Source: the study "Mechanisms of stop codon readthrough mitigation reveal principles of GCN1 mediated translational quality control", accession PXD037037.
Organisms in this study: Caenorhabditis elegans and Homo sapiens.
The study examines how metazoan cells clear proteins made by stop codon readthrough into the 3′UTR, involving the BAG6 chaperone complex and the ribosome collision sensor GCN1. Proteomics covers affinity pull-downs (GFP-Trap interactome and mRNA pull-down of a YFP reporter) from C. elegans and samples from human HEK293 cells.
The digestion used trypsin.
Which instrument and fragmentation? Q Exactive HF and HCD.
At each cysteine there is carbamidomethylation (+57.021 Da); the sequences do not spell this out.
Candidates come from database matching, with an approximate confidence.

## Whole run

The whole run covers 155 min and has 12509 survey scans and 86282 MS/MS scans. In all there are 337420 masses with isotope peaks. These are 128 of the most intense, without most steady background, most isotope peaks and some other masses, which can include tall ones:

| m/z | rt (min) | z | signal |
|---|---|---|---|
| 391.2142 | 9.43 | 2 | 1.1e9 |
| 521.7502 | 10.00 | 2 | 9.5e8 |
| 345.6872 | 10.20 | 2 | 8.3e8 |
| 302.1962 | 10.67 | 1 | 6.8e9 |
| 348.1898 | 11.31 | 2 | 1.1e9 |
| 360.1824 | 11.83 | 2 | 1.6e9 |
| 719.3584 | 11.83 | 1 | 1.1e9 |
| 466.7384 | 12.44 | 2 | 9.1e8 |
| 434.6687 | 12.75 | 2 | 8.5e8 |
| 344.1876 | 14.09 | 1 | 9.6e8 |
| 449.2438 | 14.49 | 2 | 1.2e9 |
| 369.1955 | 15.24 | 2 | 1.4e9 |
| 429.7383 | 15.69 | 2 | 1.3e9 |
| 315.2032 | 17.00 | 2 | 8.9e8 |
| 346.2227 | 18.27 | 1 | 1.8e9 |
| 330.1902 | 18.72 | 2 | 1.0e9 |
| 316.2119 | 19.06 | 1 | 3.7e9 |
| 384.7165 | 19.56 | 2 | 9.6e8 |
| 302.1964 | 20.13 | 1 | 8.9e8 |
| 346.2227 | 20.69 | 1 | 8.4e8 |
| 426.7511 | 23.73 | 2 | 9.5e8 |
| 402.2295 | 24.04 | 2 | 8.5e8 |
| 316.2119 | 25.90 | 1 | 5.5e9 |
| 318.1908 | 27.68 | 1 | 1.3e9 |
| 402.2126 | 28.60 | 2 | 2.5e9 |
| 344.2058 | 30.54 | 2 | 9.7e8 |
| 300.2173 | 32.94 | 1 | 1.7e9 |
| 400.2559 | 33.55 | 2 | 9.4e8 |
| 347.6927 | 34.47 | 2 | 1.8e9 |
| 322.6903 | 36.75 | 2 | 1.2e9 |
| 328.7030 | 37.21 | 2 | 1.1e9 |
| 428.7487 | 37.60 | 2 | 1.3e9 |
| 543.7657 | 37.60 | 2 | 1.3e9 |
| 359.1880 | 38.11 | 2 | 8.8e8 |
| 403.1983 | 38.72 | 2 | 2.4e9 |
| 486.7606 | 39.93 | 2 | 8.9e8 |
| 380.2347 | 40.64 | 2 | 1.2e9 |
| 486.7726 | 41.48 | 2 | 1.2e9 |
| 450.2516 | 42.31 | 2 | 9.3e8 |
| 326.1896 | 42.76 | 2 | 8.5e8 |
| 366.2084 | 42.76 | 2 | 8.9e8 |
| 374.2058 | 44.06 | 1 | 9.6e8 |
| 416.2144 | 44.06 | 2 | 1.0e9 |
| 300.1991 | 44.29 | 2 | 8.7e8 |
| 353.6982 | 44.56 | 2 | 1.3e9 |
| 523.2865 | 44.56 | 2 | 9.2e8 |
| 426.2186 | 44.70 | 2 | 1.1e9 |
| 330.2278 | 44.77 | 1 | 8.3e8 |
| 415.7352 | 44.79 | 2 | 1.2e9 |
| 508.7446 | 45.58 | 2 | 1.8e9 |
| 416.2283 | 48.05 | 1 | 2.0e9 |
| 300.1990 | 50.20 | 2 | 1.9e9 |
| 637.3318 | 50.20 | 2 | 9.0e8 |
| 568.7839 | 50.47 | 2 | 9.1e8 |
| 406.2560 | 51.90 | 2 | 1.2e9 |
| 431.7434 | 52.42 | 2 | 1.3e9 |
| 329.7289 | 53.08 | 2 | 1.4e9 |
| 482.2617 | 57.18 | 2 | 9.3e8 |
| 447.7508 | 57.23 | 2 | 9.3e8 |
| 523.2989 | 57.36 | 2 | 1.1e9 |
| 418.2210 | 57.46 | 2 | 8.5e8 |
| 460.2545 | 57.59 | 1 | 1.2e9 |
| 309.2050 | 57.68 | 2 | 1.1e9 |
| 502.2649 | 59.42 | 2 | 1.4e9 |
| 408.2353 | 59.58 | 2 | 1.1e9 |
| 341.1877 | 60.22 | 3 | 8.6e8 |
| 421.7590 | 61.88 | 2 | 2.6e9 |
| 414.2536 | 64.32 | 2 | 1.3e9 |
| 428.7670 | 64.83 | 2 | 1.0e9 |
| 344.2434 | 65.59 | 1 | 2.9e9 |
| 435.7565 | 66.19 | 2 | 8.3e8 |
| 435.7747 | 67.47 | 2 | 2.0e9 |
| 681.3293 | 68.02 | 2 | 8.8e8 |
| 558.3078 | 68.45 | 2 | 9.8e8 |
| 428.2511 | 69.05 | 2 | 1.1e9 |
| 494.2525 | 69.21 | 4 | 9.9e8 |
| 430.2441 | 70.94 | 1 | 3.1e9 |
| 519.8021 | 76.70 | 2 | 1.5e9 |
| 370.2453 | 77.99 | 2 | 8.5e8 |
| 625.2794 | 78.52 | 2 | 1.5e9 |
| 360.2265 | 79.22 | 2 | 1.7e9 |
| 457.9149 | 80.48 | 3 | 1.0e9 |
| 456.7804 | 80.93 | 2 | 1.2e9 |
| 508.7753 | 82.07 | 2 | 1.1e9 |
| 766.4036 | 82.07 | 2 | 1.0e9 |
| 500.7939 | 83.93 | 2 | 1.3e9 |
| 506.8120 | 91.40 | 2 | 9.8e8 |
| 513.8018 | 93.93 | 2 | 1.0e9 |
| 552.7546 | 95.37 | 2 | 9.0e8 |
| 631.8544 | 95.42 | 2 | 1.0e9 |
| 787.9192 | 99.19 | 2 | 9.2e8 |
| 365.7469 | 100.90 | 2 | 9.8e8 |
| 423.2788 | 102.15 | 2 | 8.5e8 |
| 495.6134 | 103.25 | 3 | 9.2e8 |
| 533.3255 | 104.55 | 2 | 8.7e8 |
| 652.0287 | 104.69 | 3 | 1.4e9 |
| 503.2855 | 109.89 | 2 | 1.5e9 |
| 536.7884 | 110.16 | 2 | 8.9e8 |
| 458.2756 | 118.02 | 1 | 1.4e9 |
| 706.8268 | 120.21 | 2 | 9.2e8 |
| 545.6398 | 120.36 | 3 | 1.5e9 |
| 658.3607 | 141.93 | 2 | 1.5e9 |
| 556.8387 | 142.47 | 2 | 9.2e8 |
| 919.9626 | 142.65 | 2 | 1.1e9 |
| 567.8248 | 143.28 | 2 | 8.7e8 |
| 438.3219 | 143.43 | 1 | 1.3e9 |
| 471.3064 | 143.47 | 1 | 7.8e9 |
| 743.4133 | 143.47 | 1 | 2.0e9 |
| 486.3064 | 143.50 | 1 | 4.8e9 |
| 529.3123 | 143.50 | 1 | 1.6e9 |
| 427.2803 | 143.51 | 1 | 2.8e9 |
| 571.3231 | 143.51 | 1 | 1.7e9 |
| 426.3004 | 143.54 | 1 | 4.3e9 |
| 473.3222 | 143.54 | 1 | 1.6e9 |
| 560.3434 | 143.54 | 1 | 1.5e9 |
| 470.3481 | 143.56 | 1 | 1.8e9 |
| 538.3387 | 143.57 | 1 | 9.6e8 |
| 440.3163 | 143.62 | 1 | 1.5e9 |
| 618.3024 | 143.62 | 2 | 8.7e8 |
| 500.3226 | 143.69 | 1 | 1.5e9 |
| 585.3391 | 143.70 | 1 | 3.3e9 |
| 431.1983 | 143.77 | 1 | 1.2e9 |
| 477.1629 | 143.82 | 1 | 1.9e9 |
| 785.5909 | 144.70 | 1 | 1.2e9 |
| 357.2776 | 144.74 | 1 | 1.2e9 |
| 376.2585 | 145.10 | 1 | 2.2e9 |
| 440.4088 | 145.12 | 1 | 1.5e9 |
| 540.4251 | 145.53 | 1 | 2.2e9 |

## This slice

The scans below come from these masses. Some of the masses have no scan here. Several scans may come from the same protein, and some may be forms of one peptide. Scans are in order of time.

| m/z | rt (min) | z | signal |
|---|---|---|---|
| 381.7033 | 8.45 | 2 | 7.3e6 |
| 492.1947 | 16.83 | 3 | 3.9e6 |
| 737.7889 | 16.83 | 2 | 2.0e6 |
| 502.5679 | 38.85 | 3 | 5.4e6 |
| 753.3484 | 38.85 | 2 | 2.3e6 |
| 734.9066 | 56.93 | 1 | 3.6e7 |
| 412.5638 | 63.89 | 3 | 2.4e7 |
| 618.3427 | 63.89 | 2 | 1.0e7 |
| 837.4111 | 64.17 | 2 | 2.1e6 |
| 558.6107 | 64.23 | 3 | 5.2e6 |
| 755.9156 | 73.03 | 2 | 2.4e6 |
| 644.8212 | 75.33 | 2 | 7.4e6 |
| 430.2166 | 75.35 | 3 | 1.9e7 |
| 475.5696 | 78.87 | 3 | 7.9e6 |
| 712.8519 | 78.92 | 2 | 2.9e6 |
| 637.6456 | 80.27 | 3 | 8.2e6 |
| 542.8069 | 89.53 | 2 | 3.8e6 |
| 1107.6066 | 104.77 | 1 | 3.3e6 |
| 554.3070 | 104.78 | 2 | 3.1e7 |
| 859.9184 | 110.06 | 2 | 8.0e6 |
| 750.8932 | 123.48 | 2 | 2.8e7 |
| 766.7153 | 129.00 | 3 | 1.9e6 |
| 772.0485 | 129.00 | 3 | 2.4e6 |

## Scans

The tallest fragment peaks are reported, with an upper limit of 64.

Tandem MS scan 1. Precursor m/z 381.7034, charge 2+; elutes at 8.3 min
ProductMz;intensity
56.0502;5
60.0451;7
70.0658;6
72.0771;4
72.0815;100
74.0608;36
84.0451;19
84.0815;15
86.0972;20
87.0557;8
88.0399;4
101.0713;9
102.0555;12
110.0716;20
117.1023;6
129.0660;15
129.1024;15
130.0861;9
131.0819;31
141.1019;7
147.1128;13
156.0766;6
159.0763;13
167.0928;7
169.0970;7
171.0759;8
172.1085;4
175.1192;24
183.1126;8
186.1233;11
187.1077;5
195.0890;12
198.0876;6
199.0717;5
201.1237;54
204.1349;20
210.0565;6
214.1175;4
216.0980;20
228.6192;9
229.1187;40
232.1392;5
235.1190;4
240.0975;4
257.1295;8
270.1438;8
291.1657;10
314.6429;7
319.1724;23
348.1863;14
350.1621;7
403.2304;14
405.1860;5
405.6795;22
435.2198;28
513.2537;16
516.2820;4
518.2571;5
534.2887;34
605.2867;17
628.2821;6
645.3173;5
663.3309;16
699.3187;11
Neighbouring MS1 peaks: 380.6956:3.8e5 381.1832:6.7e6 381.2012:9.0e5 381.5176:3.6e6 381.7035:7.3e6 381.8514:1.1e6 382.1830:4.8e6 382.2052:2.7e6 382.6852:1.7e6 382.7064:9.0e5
Best match: VEVSGSGK (0.99)
Ions assigned: Imm-V 72.08 | a2 201.12 | b2 229.12 | y6 534.29 | y5 435.22 | y2 204.13 | Imm-E-18 84.05 | y7 663.33 | Imm-K-17 84.08 | y1-18 129.10 | y4 348.19 | y1 147.11 | Imm-E 102.06 | y2-18 186.12 | y3 291.17 | y1-17 130.09 | Imm-S 60.05 | y2-17 187.11 | y7-18 645.32 | y6-18 516.28

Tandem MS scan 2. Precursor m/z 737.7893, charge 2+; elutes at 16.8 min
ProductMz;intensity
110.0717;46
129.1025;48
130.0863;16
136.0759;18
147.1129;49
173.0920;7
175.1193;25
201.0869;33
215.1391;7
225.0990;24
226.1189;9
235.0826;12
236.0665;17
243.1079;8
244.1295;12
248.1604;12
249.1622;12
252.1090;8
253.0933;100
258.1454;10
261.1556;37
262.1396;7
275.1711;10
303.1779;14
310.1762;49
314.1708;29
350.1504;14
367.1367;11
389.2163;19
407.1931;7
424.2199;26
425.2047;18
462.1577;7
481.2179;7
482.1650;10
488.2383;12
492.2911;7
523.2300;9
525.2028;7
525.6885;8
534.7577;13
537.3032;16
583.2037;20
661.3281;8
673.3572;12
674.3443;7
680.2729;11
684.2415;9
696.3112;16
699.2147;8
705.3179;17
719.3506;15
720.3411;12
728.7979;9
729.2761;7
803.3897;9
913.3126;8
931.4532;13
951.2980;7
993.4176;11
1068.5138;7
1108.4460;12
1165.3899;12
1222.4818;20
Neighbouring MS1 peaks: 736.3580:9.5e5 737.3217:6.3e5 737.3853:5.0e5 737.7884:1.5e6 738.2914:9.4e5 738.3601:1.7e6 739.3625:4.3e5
Best match: DHNDGN[Deamidated]CHVDYK (0.95)
Ions assigned: b2 253.09 | y2 310.18 | y1 147.11 | y1-18 129.10 | Imm-H 110.07 | a2 225.10 | y10 1222.48 | b10^2 583.20 | y3 425.20 | Imm-Y 136.08 | y1-17 130.09 | b2-18 235.08 | y9 1108.45 | b10 1165.39 | y8 993.42 | y11^2 680.27 | b3 367.14 | b4 482.17 | y5 661.33 | b9^2 525.69 | int HN 252.11 | precursor-17^2 729.28 | b8 951.30 | y3-18 407.19

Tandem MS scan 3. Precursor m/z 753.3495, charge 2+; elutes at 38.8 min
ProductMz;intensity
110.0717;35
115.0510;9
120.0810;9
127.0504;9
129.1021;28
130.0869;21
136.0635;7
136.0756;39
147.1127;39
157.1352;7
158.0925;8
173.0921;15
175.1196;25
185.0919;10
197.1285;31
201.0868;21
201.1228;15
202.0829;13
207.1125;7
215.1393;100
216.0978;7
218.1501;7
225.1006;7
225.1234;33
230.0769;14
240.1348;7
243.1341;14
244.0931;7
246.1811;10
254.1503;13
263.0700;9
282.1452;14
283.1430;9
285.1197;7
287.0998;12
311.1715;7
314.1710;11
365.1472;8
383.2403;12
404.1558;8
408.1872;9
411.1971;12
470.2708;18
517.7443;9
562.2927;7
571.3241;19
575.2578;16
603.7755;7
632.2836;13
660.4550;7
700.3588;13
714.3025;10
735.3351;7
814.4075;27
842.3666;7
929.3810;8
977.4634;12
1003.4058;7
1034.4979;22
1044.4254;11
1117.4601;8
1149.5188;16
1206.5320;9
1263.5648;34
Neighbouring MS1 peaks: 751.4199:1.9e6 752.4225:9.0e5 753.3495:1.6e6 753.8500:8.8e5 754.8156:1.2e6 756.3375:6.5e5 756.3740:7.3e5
Best match: ELGGN[Deamidated]GYNETSHVK (0.99)
Ions assigned: a2 215.14 | Imm-Y 136.08 | y1 147.11 | Imm-H 110.07 | y12 1263.56 | b2-18 225.12 | y1-18 129.10 | y7 814.41 | y9 1034.50 | y1-17 130.09 | y5 571.32 | y4 470.27 | y10 1149.52 | y10^2 575.26 | b3-18 282.15 | int GGN[Deamidated] 230.08 | b2 243.13 | y12^2 632.28 | y6 700.36 | y3 383.24 | int GGN[Deamidated]G 287.10 | y8 977.46 | y2 246.18 | y9^2 517.74 | y11 1206.53 | int GG 115.05 | int NE-28 216.10 | int NE 244.09 | y11^2 603.78

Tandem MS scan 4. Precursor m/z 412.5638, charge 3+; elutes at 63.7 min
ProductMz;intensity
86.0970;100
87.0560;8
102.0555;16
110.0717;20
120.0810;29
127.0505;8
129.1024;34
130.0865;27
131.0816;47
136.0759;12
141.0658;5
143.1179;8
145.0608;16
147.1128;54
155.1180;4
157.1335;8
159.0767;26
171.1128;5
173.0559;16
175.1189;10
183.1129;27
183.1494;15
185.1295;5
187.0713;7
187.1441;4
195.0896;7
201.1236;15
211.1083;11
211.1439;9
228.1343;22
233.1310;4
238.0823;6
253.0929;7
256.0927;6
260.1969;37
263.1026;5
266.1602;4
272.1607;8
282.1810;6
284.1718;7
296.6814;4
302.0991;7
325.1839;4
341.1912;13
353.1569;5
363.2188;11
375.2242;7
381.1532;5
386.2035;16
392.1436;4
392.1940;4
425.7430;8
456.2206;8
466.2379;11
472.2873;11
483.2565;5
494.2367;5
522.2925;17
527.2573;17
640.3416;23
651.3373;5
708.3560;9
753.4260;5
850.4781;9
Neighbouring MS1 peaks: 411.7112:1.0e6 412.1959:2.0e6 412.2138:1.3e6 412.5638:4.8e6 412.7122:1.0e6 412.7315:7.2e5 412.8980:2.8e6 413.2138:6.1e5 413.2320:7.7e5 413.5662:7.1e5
Best match: SAINPLLADGHK (0.99)
Ions assigned: Imm-L/I 86.10 | y1 147.11 | a2 131.08 | y1-18 129.10 | y1-17 130.09 | b2 159.08 | y6 640.34 | int IN 228.13 | Imm-H 110.07 | y5 527.26 | int DG-28 145.06 | b4 386.20 | int DG 173.06 | int PL-28 183.15 | y3 341.19 | y8 850.48 | int PL 211.14 | y4 456.22 | y8^2 425.74 | Imm-N 87.06 | b3 272.16 | int AI-28 157.13 | int AD 187.07 | int GH 195.09 | y2 284.17 | b2-18 141.07 | b5 483.26 | int ADGH 381.15 | int AI 185.13 | y7 753.43 | y2-18 266.16

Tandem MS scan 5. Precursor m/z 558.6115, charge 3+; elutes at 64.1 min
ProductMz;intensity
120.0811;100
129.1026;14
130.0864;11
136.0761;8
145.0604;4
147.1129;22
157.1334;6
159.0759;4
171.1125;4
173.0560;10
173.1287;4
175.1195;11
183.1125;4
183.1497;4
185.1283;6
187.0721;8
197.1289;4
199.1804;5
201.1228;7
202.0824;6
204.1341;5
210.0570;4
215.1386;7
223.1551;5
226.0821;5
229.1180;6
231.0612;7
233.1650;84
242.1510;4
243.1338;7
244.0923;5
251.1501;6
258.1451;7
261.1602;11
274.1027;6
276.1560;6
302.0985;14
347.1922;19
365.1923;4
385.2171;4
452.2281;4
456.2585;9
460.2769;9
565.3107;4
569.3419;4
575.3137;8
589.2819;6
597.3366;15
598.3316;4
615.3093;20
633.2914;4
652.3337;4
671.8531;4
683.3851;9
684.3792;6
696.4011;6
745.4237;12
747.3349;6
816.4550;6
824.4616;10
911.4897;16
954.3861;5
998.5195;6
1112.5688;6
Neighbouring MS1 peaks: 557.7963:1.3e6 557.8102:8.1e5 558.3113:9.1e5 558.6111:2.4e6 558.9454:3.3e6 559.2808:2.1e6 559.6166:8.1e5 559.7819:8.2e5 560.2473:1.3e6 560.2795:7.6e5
Best match: FIDGENSSGAVHIAEK (0.99)
Ions assigned: Imm-F 120.08 | a2 233.17 | y1 147.11 | y3 347.19 | y9 911.49 | y5 597.34 | int DGE 302.10 | y1-18 129.10 | b2 261.16 | y1-17 130.09 | y8 824.46 | int DG 173.06 | y4 460.28 | int GE 187.07 | int ID-28 201.12 | y2-18 258.15 | y10 998.52 | int IA-28 157.13 | int NS 202.08 | int ID 229.12 | y6 696.40 | y2 276.16 | int HI 251.15 | int IA 185.13 | y11 1112.57 | int EN-18 226.08 | int EN 244.09 | int HI-28 223.16 | int GE-28 159.08 | int SG 145.06 | int AV 171.11 | int GAVH 365.19
Likely interfering peptide: RLDAINLENNETNR (3+, m/z 557.95): y1 175.12 | b3 385.22 | b4 456.26 | b5 569.34 | y5 633.29 | b6 683.39 | y6 747.33

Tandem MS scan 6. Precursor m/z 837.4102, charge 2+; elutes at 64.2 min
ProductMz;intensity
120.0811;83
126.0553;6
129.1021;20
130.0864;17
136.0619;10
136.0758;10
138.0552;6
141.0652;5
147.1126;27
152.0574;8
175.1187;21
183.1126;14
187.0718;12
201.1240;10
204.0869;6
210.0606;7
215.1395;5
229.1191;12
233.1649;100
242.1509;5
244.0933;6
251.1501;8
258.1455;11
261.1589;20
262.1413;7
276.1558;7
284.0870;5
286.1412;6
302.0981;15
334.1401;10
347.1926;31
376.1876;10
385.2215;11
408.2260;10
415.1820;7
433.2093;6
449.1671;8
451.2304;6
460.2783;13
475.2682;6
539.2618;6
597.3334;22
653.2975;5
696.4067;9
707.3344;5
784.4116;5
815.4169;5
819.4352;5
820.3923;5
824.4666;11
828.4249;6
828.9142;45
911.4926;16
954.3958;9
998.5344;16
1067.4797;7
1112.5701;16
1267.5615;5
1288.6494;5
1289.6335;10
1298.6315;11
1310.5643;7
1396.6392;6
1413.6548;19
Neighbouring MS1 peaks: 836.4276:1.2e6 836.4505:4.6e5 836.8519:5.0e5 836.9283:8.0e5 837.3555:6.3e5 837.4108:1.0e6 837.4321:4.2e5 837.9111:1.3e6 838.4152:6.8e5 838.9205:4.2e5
Same neutral mass as scan 5, in a different charge state and at about the same time. Shared peaks include scan 5's y3, y4, y5, y6, y8, y9, y10 and y11.
Best match: FIDGENSSGAVHIAEK (0.99)
Ions assigned: a2 233.16 | Imm-F 120.08 | y3 347.19 | y1 147.11 | y5 597.33 | b2 261.16 | y1-18 129.10 | y14 1413.65 | y1-17 130.09 | y10 998.53 | y11 1112.57 | y9 911.49 | int DGE 302.10 | y4 460.28 | int GE 187.07 | int ID 229.12 | y8 824.47 | y13 1298.63 | y2-18 258.15 | b3 376.19 | int ID-28 201.12 | y6 696.41 | int HI 251.15 | y2 276.16 | int IDGE 415.18 | int EN 244.09 | y14-17 1396.64 | b4 433.21 | int IDG 286.14 | int HIAE 451.23 | int DGE-18 284.09 | y14^2 707.33

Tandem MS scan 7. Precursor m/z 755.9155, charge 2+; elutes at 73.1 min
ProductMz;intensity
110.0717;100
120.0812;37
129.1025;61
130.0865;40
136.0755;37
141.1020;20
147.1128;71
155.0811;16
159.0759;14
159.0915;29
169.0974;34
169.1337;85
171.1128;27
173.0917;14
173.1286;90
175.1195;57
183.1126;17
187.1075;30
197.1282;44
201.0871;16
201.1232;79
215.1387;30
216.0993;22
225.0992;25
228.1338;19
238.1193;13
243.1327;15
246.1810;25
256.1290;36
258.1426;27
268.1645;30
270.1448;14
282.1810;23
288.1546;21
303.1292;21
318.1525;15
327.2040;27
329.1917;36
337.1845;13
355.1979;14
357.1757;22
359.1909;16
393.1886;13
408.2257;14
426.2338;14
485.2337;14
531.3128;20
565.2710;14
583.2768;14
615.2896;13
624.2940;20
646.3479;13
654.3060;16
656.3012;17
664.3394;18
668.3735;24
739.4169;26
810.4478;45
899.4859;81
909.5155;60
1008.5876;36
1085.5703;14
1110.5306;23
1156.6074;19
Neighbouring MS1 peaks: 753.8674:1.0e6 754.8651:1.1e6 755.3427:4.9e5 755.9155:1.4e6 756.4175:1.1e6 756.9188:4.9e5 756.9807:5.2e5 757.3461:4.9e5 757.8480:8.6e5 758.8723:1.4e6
Best match: SLSSQVVAAHGDIVK (0.99)
Ions assigned: Imm-H 110.07 | a2 173.13 | b2 201.12 | y1 147.11 | y1-18 129.10 | y9 909.52 | y8 810.45 | y1-17 130.09 | y10 1008.59 | int QVV 327.20 | y7 739.42 | y2 246.18 | y6 668.37 | b4-18 357.18 | b3 288.15 | int SSQ 303.13 | y5 531.31 | b2-18 183.11 | b5-18 485.23 | b3-18 270.14

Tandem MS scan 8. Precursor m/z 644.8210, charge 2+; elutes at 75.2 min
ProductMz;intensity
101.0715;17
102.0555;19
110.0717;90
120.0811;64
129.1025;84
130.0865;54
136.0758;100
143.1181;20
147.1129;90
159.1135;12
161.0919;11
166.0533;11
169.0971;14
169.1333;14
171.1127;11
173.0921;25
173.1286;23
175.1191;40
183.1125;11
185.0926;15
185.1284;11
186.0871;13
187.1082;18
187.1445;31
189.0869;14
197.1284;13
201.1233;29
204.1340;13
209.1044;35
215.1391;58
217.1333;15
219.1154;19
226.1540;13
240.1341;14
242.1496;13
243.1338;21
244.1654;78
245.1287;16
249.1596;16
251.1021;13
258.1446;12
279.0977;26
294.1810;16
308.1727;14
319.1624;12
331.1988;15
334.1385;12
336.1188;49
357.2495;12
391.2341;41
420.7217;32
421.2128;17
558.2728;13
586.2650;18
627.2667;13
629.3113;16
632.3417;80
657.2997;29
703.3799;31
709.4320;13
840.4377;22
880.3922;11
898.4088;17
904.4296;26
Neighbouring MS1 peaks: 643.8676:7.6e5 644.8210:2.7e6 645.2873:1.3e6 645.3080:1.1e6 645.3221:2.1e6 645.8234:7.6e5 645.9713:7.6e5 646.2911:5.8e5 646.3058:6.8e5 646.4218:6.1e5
Best match: YN[Deamidated]GIHAPGSPFK (0.99)
Ions assigned: Imm-Y 136.08 | y1 147.11 | Imm-H 110.07 | y1-18 129.10 | y6 632.34 | Imm-F 120.08 | y1-17 130.09 | b3 336.12 | y3 391.23 | int HA 209.10 | y8^2 420.72 | y7 703.38 | b6 657.30 | b2 279.10 | y8 840.44 | int GI-28 143.12 | b5 586.27 | b9 898.41 | y2 294.18 | int PF 245.13 | int PF-28 217.13 | int SP 185.09 | int GIH 308.17 | int AP 169.10 | a2 251.10 | b9-18 880.39 | int GI 171.11

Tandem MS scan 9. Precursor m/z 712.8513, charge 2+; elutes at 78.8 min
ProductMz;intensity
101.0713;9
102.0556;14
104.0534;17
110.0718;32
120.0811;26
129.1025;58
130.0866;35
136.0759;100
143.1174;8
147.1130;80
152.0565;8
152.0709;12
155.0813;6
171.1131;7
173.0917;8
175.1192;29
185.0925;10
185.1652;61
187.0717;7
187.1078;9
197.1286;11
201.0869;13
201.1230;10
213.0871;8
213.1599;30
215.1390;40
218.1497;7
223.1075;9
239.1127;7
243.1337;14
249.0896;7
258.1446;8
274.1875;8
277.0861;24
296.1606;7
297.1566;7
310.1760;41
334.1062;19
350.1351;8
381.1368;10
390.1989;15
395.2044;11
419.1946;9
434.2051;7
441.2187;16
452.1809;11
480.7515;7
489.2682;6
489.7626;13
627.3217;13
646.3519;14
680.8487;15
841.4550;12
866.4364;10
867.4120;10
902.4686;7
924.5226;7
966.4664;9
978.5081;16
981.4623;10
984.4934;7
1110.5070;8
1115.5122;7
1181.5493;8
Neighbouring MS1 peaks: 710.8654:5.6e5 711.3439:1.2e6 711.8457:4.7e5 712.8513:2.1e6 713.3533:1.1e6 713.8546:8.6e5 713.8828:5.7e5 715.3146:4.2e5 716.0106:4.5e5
Best match: M[Oxidation]EGIHTLSVMYK (0.99)
Ions assigned: Imm-Y 136.08 | y1 147.11 | y1-18 129.10 | y2 310.18 | int TL 215.14 | y1-17 130.09 | Imm-H 110.07 | b2 277.09 | b3 334.11 | Imm-M 104.05 | y8 978.51 | y3 441.22 | precursor-64^2 680.85 | Imm-E 102.06 | y8^2 489.76 | y5 627.32 | y7 841.46 | int TL-18 197.13 | b8-18 867.41 | int LS 201.12 | b9-18 966.47 | int SV 187.11 | int GI-28 143.12 | b2-64 213.09 | b9 984.49 | int HT 239.11 | a2 249.09 | y8-18^2 480.75 | b10 1115.51 | int GI 171.11 | b8-18^2 434.21 | int EG 187.07

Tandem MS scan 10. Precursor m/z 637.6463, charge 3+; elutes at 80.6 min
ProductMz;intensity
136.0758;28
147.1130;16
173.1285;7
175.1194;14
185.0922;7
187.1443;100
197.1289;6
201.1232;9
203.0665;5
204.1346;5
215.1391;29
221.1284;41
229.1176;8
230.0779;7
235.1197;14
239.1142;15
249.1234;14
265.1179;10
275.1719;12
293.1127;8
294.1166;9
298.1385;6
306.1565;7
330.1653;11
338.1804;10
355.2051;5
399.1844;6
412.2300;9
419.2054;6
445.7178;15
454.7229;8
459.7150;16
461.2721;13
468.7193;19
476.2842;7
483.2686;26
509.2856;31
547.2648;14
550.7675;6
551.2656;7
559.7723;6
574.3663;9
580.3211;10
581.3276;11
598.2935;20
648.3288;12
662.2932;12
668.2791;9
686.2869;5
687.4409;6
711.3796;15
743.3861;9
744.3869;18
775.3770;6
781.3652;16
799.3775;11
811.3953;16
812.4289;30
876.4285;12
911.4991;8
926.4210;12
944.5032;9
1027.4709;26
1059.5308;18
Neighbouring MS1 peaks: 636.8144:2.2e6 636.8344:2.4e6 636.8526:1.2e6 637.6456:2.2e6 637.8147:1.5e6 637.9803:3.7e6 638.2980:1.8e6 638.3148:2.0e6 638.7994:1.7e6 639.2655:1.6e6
Best match: ETGNHFIHVTLDGAPM[Oxidation]R (0.60); or ETGNHFIHVTLDGAP[Oxidation]MR (0.25)
Localization is not certain.
Ions assigned for the leading candidate: y8-64 812.43 | y5-64 483.27 | y6-64 598.29 | b8^2 468.72 | b7-18 781.37 | b8-18^2 459.72 | y7-64 711.38 | y1 175.12 | y5 547.26 | y8 876.43 | y6 662.29 | b7 799.38 | b6-18 668.28 | y9-64 911.50 | y7 775.38 | b10-18^2 559.77 | y3 419.21 | b6 686.29

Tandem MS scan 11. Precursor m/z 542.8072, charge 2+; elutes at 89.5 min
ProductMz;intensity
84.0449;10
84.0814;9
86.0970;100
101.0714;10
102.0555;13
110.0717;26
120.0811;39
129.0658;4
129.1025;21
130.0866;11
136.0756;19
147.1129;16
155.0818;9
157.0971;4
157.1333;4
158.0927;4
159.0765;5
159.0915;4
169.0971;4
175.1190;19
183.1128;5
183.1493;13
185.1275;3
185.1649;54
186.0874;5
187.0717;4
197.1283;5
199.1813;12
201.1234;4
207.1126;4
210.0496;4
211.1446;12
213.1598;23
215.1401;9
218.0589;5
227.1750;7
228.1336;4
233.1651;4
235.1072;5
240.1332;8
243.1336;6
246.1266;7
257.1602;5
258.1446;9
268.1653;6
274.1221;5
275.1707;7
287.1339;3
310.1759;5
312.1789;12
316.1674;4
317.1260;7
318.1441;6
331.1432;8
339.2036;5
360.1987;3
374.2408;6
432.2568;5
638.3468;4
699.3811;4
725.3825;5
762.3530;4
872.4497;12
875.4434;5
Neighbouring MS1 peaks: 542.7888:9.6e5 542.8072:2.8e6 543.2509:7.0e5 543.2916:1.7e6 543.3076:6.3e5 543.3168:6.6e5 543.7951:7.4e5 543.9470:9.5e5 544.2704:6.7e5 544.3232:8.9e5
Best match: VLFSTYVQK (0.99)
Ions assigned: Imm-L/I 86.10 | a2 185.16 | Imm-F 120.08 | b2 213.16 | y1-18 129.10 | Imm-Y 136.08 | y1 147.11 | y7 872.45 | y1-17 130.09 | Imm-Q 101.07 | Imm-Q-17 84.04 | Imm-K-17 84.08 | y2-17 258.14 | y2 275.17 | y3 374.24 | y2-18 257.16 | int FS 235.11 | y6 725.38 | y5 638.35 | int VQ 228.13 | int FS-28 207.11

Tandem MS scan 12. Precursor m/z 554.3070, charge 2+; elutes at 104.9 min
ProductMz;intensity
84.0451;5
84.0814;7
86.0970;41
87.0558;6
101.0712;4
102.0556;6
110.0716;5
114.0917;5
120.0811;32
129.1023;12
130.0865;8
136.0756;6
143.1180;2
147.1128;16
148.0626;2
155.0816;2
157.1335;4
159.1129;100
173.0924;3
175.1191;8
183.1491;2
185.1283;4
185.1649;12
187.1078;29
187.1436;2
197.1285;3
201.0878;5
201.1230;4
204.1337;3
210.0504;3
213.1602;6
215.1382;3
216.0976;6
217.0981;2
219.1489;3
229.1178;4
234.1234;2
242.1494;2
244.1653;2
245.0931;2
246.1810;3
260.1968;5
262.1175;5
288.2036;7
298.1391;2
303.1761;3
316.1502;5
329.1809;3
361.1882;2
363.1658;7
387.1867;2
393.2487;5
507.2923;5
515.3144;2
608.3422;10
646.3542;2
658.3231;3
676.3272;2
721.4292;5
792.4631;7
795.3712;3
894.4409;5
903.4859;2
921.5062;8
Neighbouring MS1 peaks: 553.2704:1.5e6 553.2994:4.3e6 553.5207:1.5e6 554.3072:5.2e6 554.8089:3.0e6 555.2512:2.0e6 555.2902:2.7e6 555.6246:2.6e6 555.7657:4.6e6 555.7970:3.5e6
Best match: SVEALTNFVK (0.99)
Ions assigned: a2 159.11 | Imm-L/I 86.10 | Imm-F 120.08 | b2 187.11 | y1 147.11 | y1-18 129.10 | y5 608.34 | y1-17 130.09 | y8 921.51 | Imm-K-17 84.08 | int TNF 363.17 | y7 792.46 | int TN 216.10 | Imm-E 102.06 | Imm-N 87.06 | int NF 262.12 | y4 507.29 | b3 316.15 | y3 393.25 | int EA 201.09 | Imm-E-18 84.05 | y6 721.43 | int VE-28 201.12 | int VE 229.12 | int AL 185.13 | int AL-28 157.13 | y2 246.18 | int EA-28 173.09 | int LT-18 197.13 | int LT 215.14 | int LTN 329.18 | y8-18 903.49 | int NF-28 234.12 | b4 387.19 | int LT-28 187.14 | b3-18 298.14 | int NFV 361.19

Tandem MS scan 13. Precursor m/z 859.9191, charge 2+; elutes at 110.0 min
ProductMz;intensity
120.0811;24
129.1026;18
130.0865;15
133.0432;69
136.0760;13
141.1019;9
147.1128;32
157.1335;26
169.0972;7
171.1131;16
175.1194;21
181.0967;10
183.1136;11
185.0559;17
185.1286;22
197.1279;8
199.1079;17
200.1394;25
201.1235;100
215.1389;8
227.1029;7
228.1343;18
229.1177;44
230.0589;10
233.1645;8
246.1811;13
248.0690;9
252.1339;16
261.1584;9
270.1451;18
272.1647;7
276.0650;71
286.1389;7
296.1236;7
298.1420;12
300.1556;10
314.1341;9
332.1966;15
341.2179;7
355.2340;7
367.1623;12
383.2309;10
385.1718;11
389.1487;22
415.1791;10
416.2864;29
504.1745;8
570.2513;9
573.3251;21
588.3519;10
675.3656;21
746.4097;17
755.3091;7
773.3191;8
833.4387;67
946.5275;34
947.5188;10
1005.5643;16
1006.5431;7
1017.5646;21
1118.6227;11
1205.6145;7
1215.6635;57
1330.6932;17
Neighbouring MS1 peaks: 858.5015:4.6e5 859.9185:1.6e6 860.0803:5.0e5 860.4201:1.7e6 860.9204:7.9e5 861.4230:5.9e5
Best match: DLCDPTAISASGDGLVK (0.99)
Ions assigned: a2 201.12 | int CD 276.07 | Imm-C(cam) 133.04 | y9 833.44 | y13 1215.66 | b2 229.12 | y10 946.53 | y1 147.11 | y4 416.29 | int AI-28 157.13 | int AI 185.13 | b3 389.15 | y11 1017.56 | y7 675.37 | y1-18 129.10 | int PTA 270.15 | y14 1330.69 | int PT 199.11 | y8 746.41 | int PTA-18 252.13 | int GL 171.11 | y1-17 130.09 | y2 246.18 | y12 1118.62 | int DPTA 385.17 | int PTAI 383.23 | int PT-18 181.10 | int DPT 314.13 | int CD-28 248.07 | b4 504.17 | b7 773.32 | int DGL 286.14 | b7-18 755.31 | int DPT-18 296.12

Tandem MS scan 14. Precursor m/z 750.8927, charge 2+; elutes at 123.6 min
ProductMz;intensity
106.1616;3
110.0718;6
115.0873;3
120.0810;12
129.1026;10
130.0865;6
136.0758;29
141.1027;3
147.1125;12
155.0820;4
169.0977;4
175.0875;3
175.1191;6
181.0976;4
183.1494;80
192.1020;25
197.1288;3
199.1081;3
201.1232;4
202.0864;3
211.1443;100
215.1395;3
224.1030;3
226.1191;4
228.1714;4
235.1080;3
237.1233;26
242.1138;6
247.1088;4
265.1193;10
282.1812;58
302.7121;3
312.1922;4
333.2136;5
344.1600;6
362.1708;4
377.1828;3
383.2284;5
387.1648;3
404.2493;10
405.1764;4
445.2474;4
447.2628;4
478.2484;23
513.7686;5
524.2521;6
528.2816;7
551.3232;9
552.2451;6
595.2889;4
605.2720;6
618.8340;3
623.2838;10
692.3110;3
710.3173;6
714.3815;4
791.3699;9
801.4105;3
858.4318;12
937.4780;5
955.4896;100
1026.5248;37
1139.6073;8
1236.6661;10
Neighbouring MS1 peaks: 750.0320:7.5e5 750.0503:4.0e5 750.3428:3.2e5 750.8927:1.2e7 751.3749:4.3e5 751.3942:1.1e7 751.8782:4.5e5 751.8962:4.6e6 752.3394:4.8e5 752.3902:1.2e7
Best match: YTPLAPGSYFASVK (0.99)
Ions assigned: int PL 211.14 | y9 955.49 | int PL-28 183.15 | int PLA 282.18 | y10 1026.52 | Imm-Y 136.08 | a2 237.12 | y9^2 478.25 | Imm-F 120.08 | y1 147.11 | y8 858.43 | b2 265.12 | y12 1236.67 | int PGSYFA 623.28 | y1-18 129.10 | y4 404.25 | y5 551.32 | y11 1139.61 | b5-18 528.28 | b3-18 344.16 | int PGSYF 552.25 | y1-17 130.09 | int PGS 242.11 | y10^2 513.77 | int TPLA 383.23 | y9-18 937.48 | y3 333.21 | int AP 169.10 | y6 714.38 | int PG 155.08 | b2-18 247.11 | y2-18 228.17 | int PGSY 405.18 | int TP-18 181.10 | int APG 226.12 | int TPL 312.19 | b3 362.17 | int TP 199.11 | int PGS-18 224.10 | y7 801.41 | int AP-28 141.10 | y12^2 618.83

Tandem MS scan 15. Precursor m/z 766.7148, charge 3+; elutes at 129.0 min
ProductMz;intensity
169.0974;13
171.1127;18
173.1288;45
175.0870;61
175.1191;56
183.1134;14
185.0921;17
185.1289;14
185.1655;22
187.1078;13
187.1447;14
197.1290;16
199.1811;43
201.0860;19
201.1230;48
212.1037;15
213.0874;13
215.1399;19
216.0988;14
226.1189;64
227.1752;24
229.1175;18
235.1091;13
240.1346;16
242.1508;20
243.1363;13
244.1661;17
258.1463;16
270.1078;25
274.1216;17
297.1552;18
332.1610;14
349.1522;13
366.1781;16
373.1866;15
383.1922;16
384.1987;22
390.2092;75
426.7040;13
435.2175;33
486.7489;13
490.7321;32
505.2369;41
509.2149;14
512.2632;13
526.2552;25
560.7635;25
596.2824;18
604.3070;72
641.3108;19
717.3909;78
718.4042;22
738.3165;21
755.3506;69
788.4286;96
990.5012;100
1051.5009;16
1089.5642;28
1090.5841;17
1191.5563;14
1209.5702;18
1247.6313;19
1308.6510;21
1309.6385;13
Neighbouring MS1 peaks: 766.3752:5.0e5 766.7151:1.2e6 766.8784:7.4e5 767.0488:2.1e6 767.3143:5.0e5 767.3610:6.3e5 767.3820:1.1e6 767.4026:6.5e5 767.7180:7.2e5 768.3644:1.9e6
Best match: VFHQENPQASAVW[Oxidation]AIVDSQR (0.90)
Ions assigned: y8 990.50 | y7 788.43 | y6 717.39 | y3 390.21 | y5 604.31 | b6 755.35 | int PQ 226.12 | y1 175.12 | y4 505.24 | b8^2 490.73 | y9 1089.56 | b9^2 526.26 | b10-18^2 560.76 | b3 384.20 | b12 1308.65 | b6-17 738.32 | y11 1247.63 | b5 641.31 | b11 1209.57 | b11-18^2 596.28 | int AV 171.11 | int PQA 297.16 | int W[Oxidation]A 274.12 | int SAV 258.15 | int SAV-18 240.13 | b9 1051.50 | y3-17 373.19 | int NP 212.10 | b11-18 1191.56 | int AI 185.13 | int HQEN 509.21 | int SQ 216.10 | y8-18^2 486.75 | b4 512.26 | b7^2 426.70

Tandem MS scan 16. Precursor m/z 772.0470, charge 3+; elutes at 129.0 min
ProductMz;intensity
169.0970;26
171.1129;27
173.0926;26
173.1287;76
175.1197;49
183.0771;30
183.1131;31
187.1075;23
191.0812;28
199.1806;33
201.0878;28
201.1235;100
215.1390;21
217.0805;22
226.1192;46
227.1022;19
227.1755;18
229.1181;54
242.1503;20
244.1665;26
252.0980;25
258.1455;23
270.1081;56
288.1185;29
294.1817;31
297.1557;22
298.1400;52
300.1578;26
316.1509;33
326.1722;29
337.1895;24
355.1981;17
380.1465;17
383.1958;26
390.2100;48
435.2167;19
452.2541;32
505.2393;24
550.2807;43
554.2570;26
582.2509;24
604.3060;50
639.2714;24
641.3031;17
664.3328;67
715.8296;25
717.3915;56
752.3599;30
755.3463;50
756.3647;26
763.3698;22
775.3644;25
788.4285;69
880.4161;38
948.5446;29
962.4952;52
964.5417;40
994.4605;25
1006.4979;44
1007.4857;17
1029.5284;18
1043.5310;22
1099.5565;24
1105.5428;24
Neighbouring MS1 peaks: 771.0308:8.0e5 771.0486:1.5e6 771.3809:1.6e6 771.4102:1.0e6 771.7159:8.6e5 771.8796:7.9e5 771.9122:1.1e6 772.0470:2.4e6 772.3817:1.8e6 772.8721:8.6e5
Compared with scan 15, the neutral mass is about 16.00 Da heavier. Shared peaks include that scan's b5, b6, y1, y3, y4, y5, y6 and y7. Moved by the same mass: scan 15's y8 to 1006.50.
Best match: VFHQENPQASAVW[Dioxidation]AIVDSQR (0.90)
Ions assigned: y7 788.43 | y6 717.39 | b6 755.35 | y5 604.31 | y1 175.12 | y3 390.21 | y8 1006.50 | y4 505.24 | int SAV 258.15 | int PQA 297.16 | b5 641.30

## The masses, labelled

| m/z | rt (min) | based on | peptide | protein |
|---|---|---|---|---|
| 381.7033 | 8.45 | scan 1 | VEVSGSGK | fln-1 |
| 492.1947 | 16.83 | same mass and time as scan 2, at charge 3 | DHNDGN[Deamidated]CHVDYK | fln-1 |
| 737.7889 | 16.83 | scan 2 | DHNDGN[Deamidated]CHVDYK | fln-1 |
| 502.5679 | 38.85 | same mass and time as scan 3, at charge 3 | ELGGN[Deamidated]GYNETSHVK | fln-1 |
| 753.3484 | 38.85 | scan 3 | ELGGN[Deamidated]GYNETSHVK | fln-1 |
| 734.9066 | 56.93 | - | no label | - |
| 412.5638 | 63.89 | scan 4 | SAINPLLADGHK | erp-44.2 |
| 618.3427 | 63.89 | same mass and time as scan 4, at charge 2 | SAINPLLADGHK | erp-44.2 |
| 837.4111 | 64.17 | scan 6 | FIDGENSSGAVHIAEK | hum-5 |
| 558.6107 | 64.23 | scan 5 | FIDGENSSGAVHIAEK | hum-5 |
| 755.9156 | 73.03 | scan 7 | SLSSQVVAAHGDIVK | hum-5 |
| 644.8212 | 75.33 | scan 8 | YN[Deamidated]GIHAPGSPFK | fln-1 |
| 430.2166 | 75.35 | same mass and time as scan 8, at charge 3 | YN[Deamidated]GIHAPGSPFK | fln-1 |
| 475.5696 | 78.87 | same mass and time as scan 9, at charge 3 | M[Oxidation]EGIHTLSVMYK | fln-1 |
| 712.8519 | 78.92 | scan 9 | M[Oxidation]EGIHTLSVMYK | fln-1 |
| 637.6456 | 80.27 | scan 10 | ETGNHFIHVTLDGAPM[Oxidation]R (site uncertain) | fln-1 |
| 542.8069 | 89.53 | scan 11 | VLFSTYVQK | hum-5 |
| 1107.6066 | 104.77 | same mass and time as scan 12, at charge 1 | SVEALTNFVK | erp-44.2 |
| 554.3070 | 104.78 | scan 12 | SVEALTNFVK | erp-44.2 |
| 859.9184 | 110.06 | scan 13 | DLCDPTAISASGDGLVK | fln-1 |
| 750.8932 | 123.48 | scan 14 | YTPLAPGSYFASVK | fln-1 |
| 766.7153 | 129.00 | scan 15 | VFHQENPQASAVW[Oxidation]AIVDSQR | erp-44.2 |
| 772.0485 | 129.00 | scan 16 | VFHQENPQASAVW[Dioxidation]AIVDSQR | erp-44.2 |

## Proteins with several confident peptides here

- Scans 1, 2, 3, 8, 9, 10, 13 and 14: 8 peptides of Calponin-homology (CH) domain-containing protein (fln-1, U4PBJ9). These scans cover residues 1664-1671, 1822-1833, 1903-1914, 2013-2029, 2041-2057, 2103-2128 and 2135-2148 of its 2259 residues.
- Scans 4, 12, 15 and 16: 3 peptides of Endoplasmic reticulum resident protein 44.2 (erp-44.2, Q17688). These scans cover residues 70-89, 123-132 and 284-295 of its 413 residues.
- Scans 5, 6, 7 and 11: 3 peptides of Myosin IA (hum-5, G5ECZ0). These scans cover residues 286-301, 321-335 and 864-872 of its 1017 residues.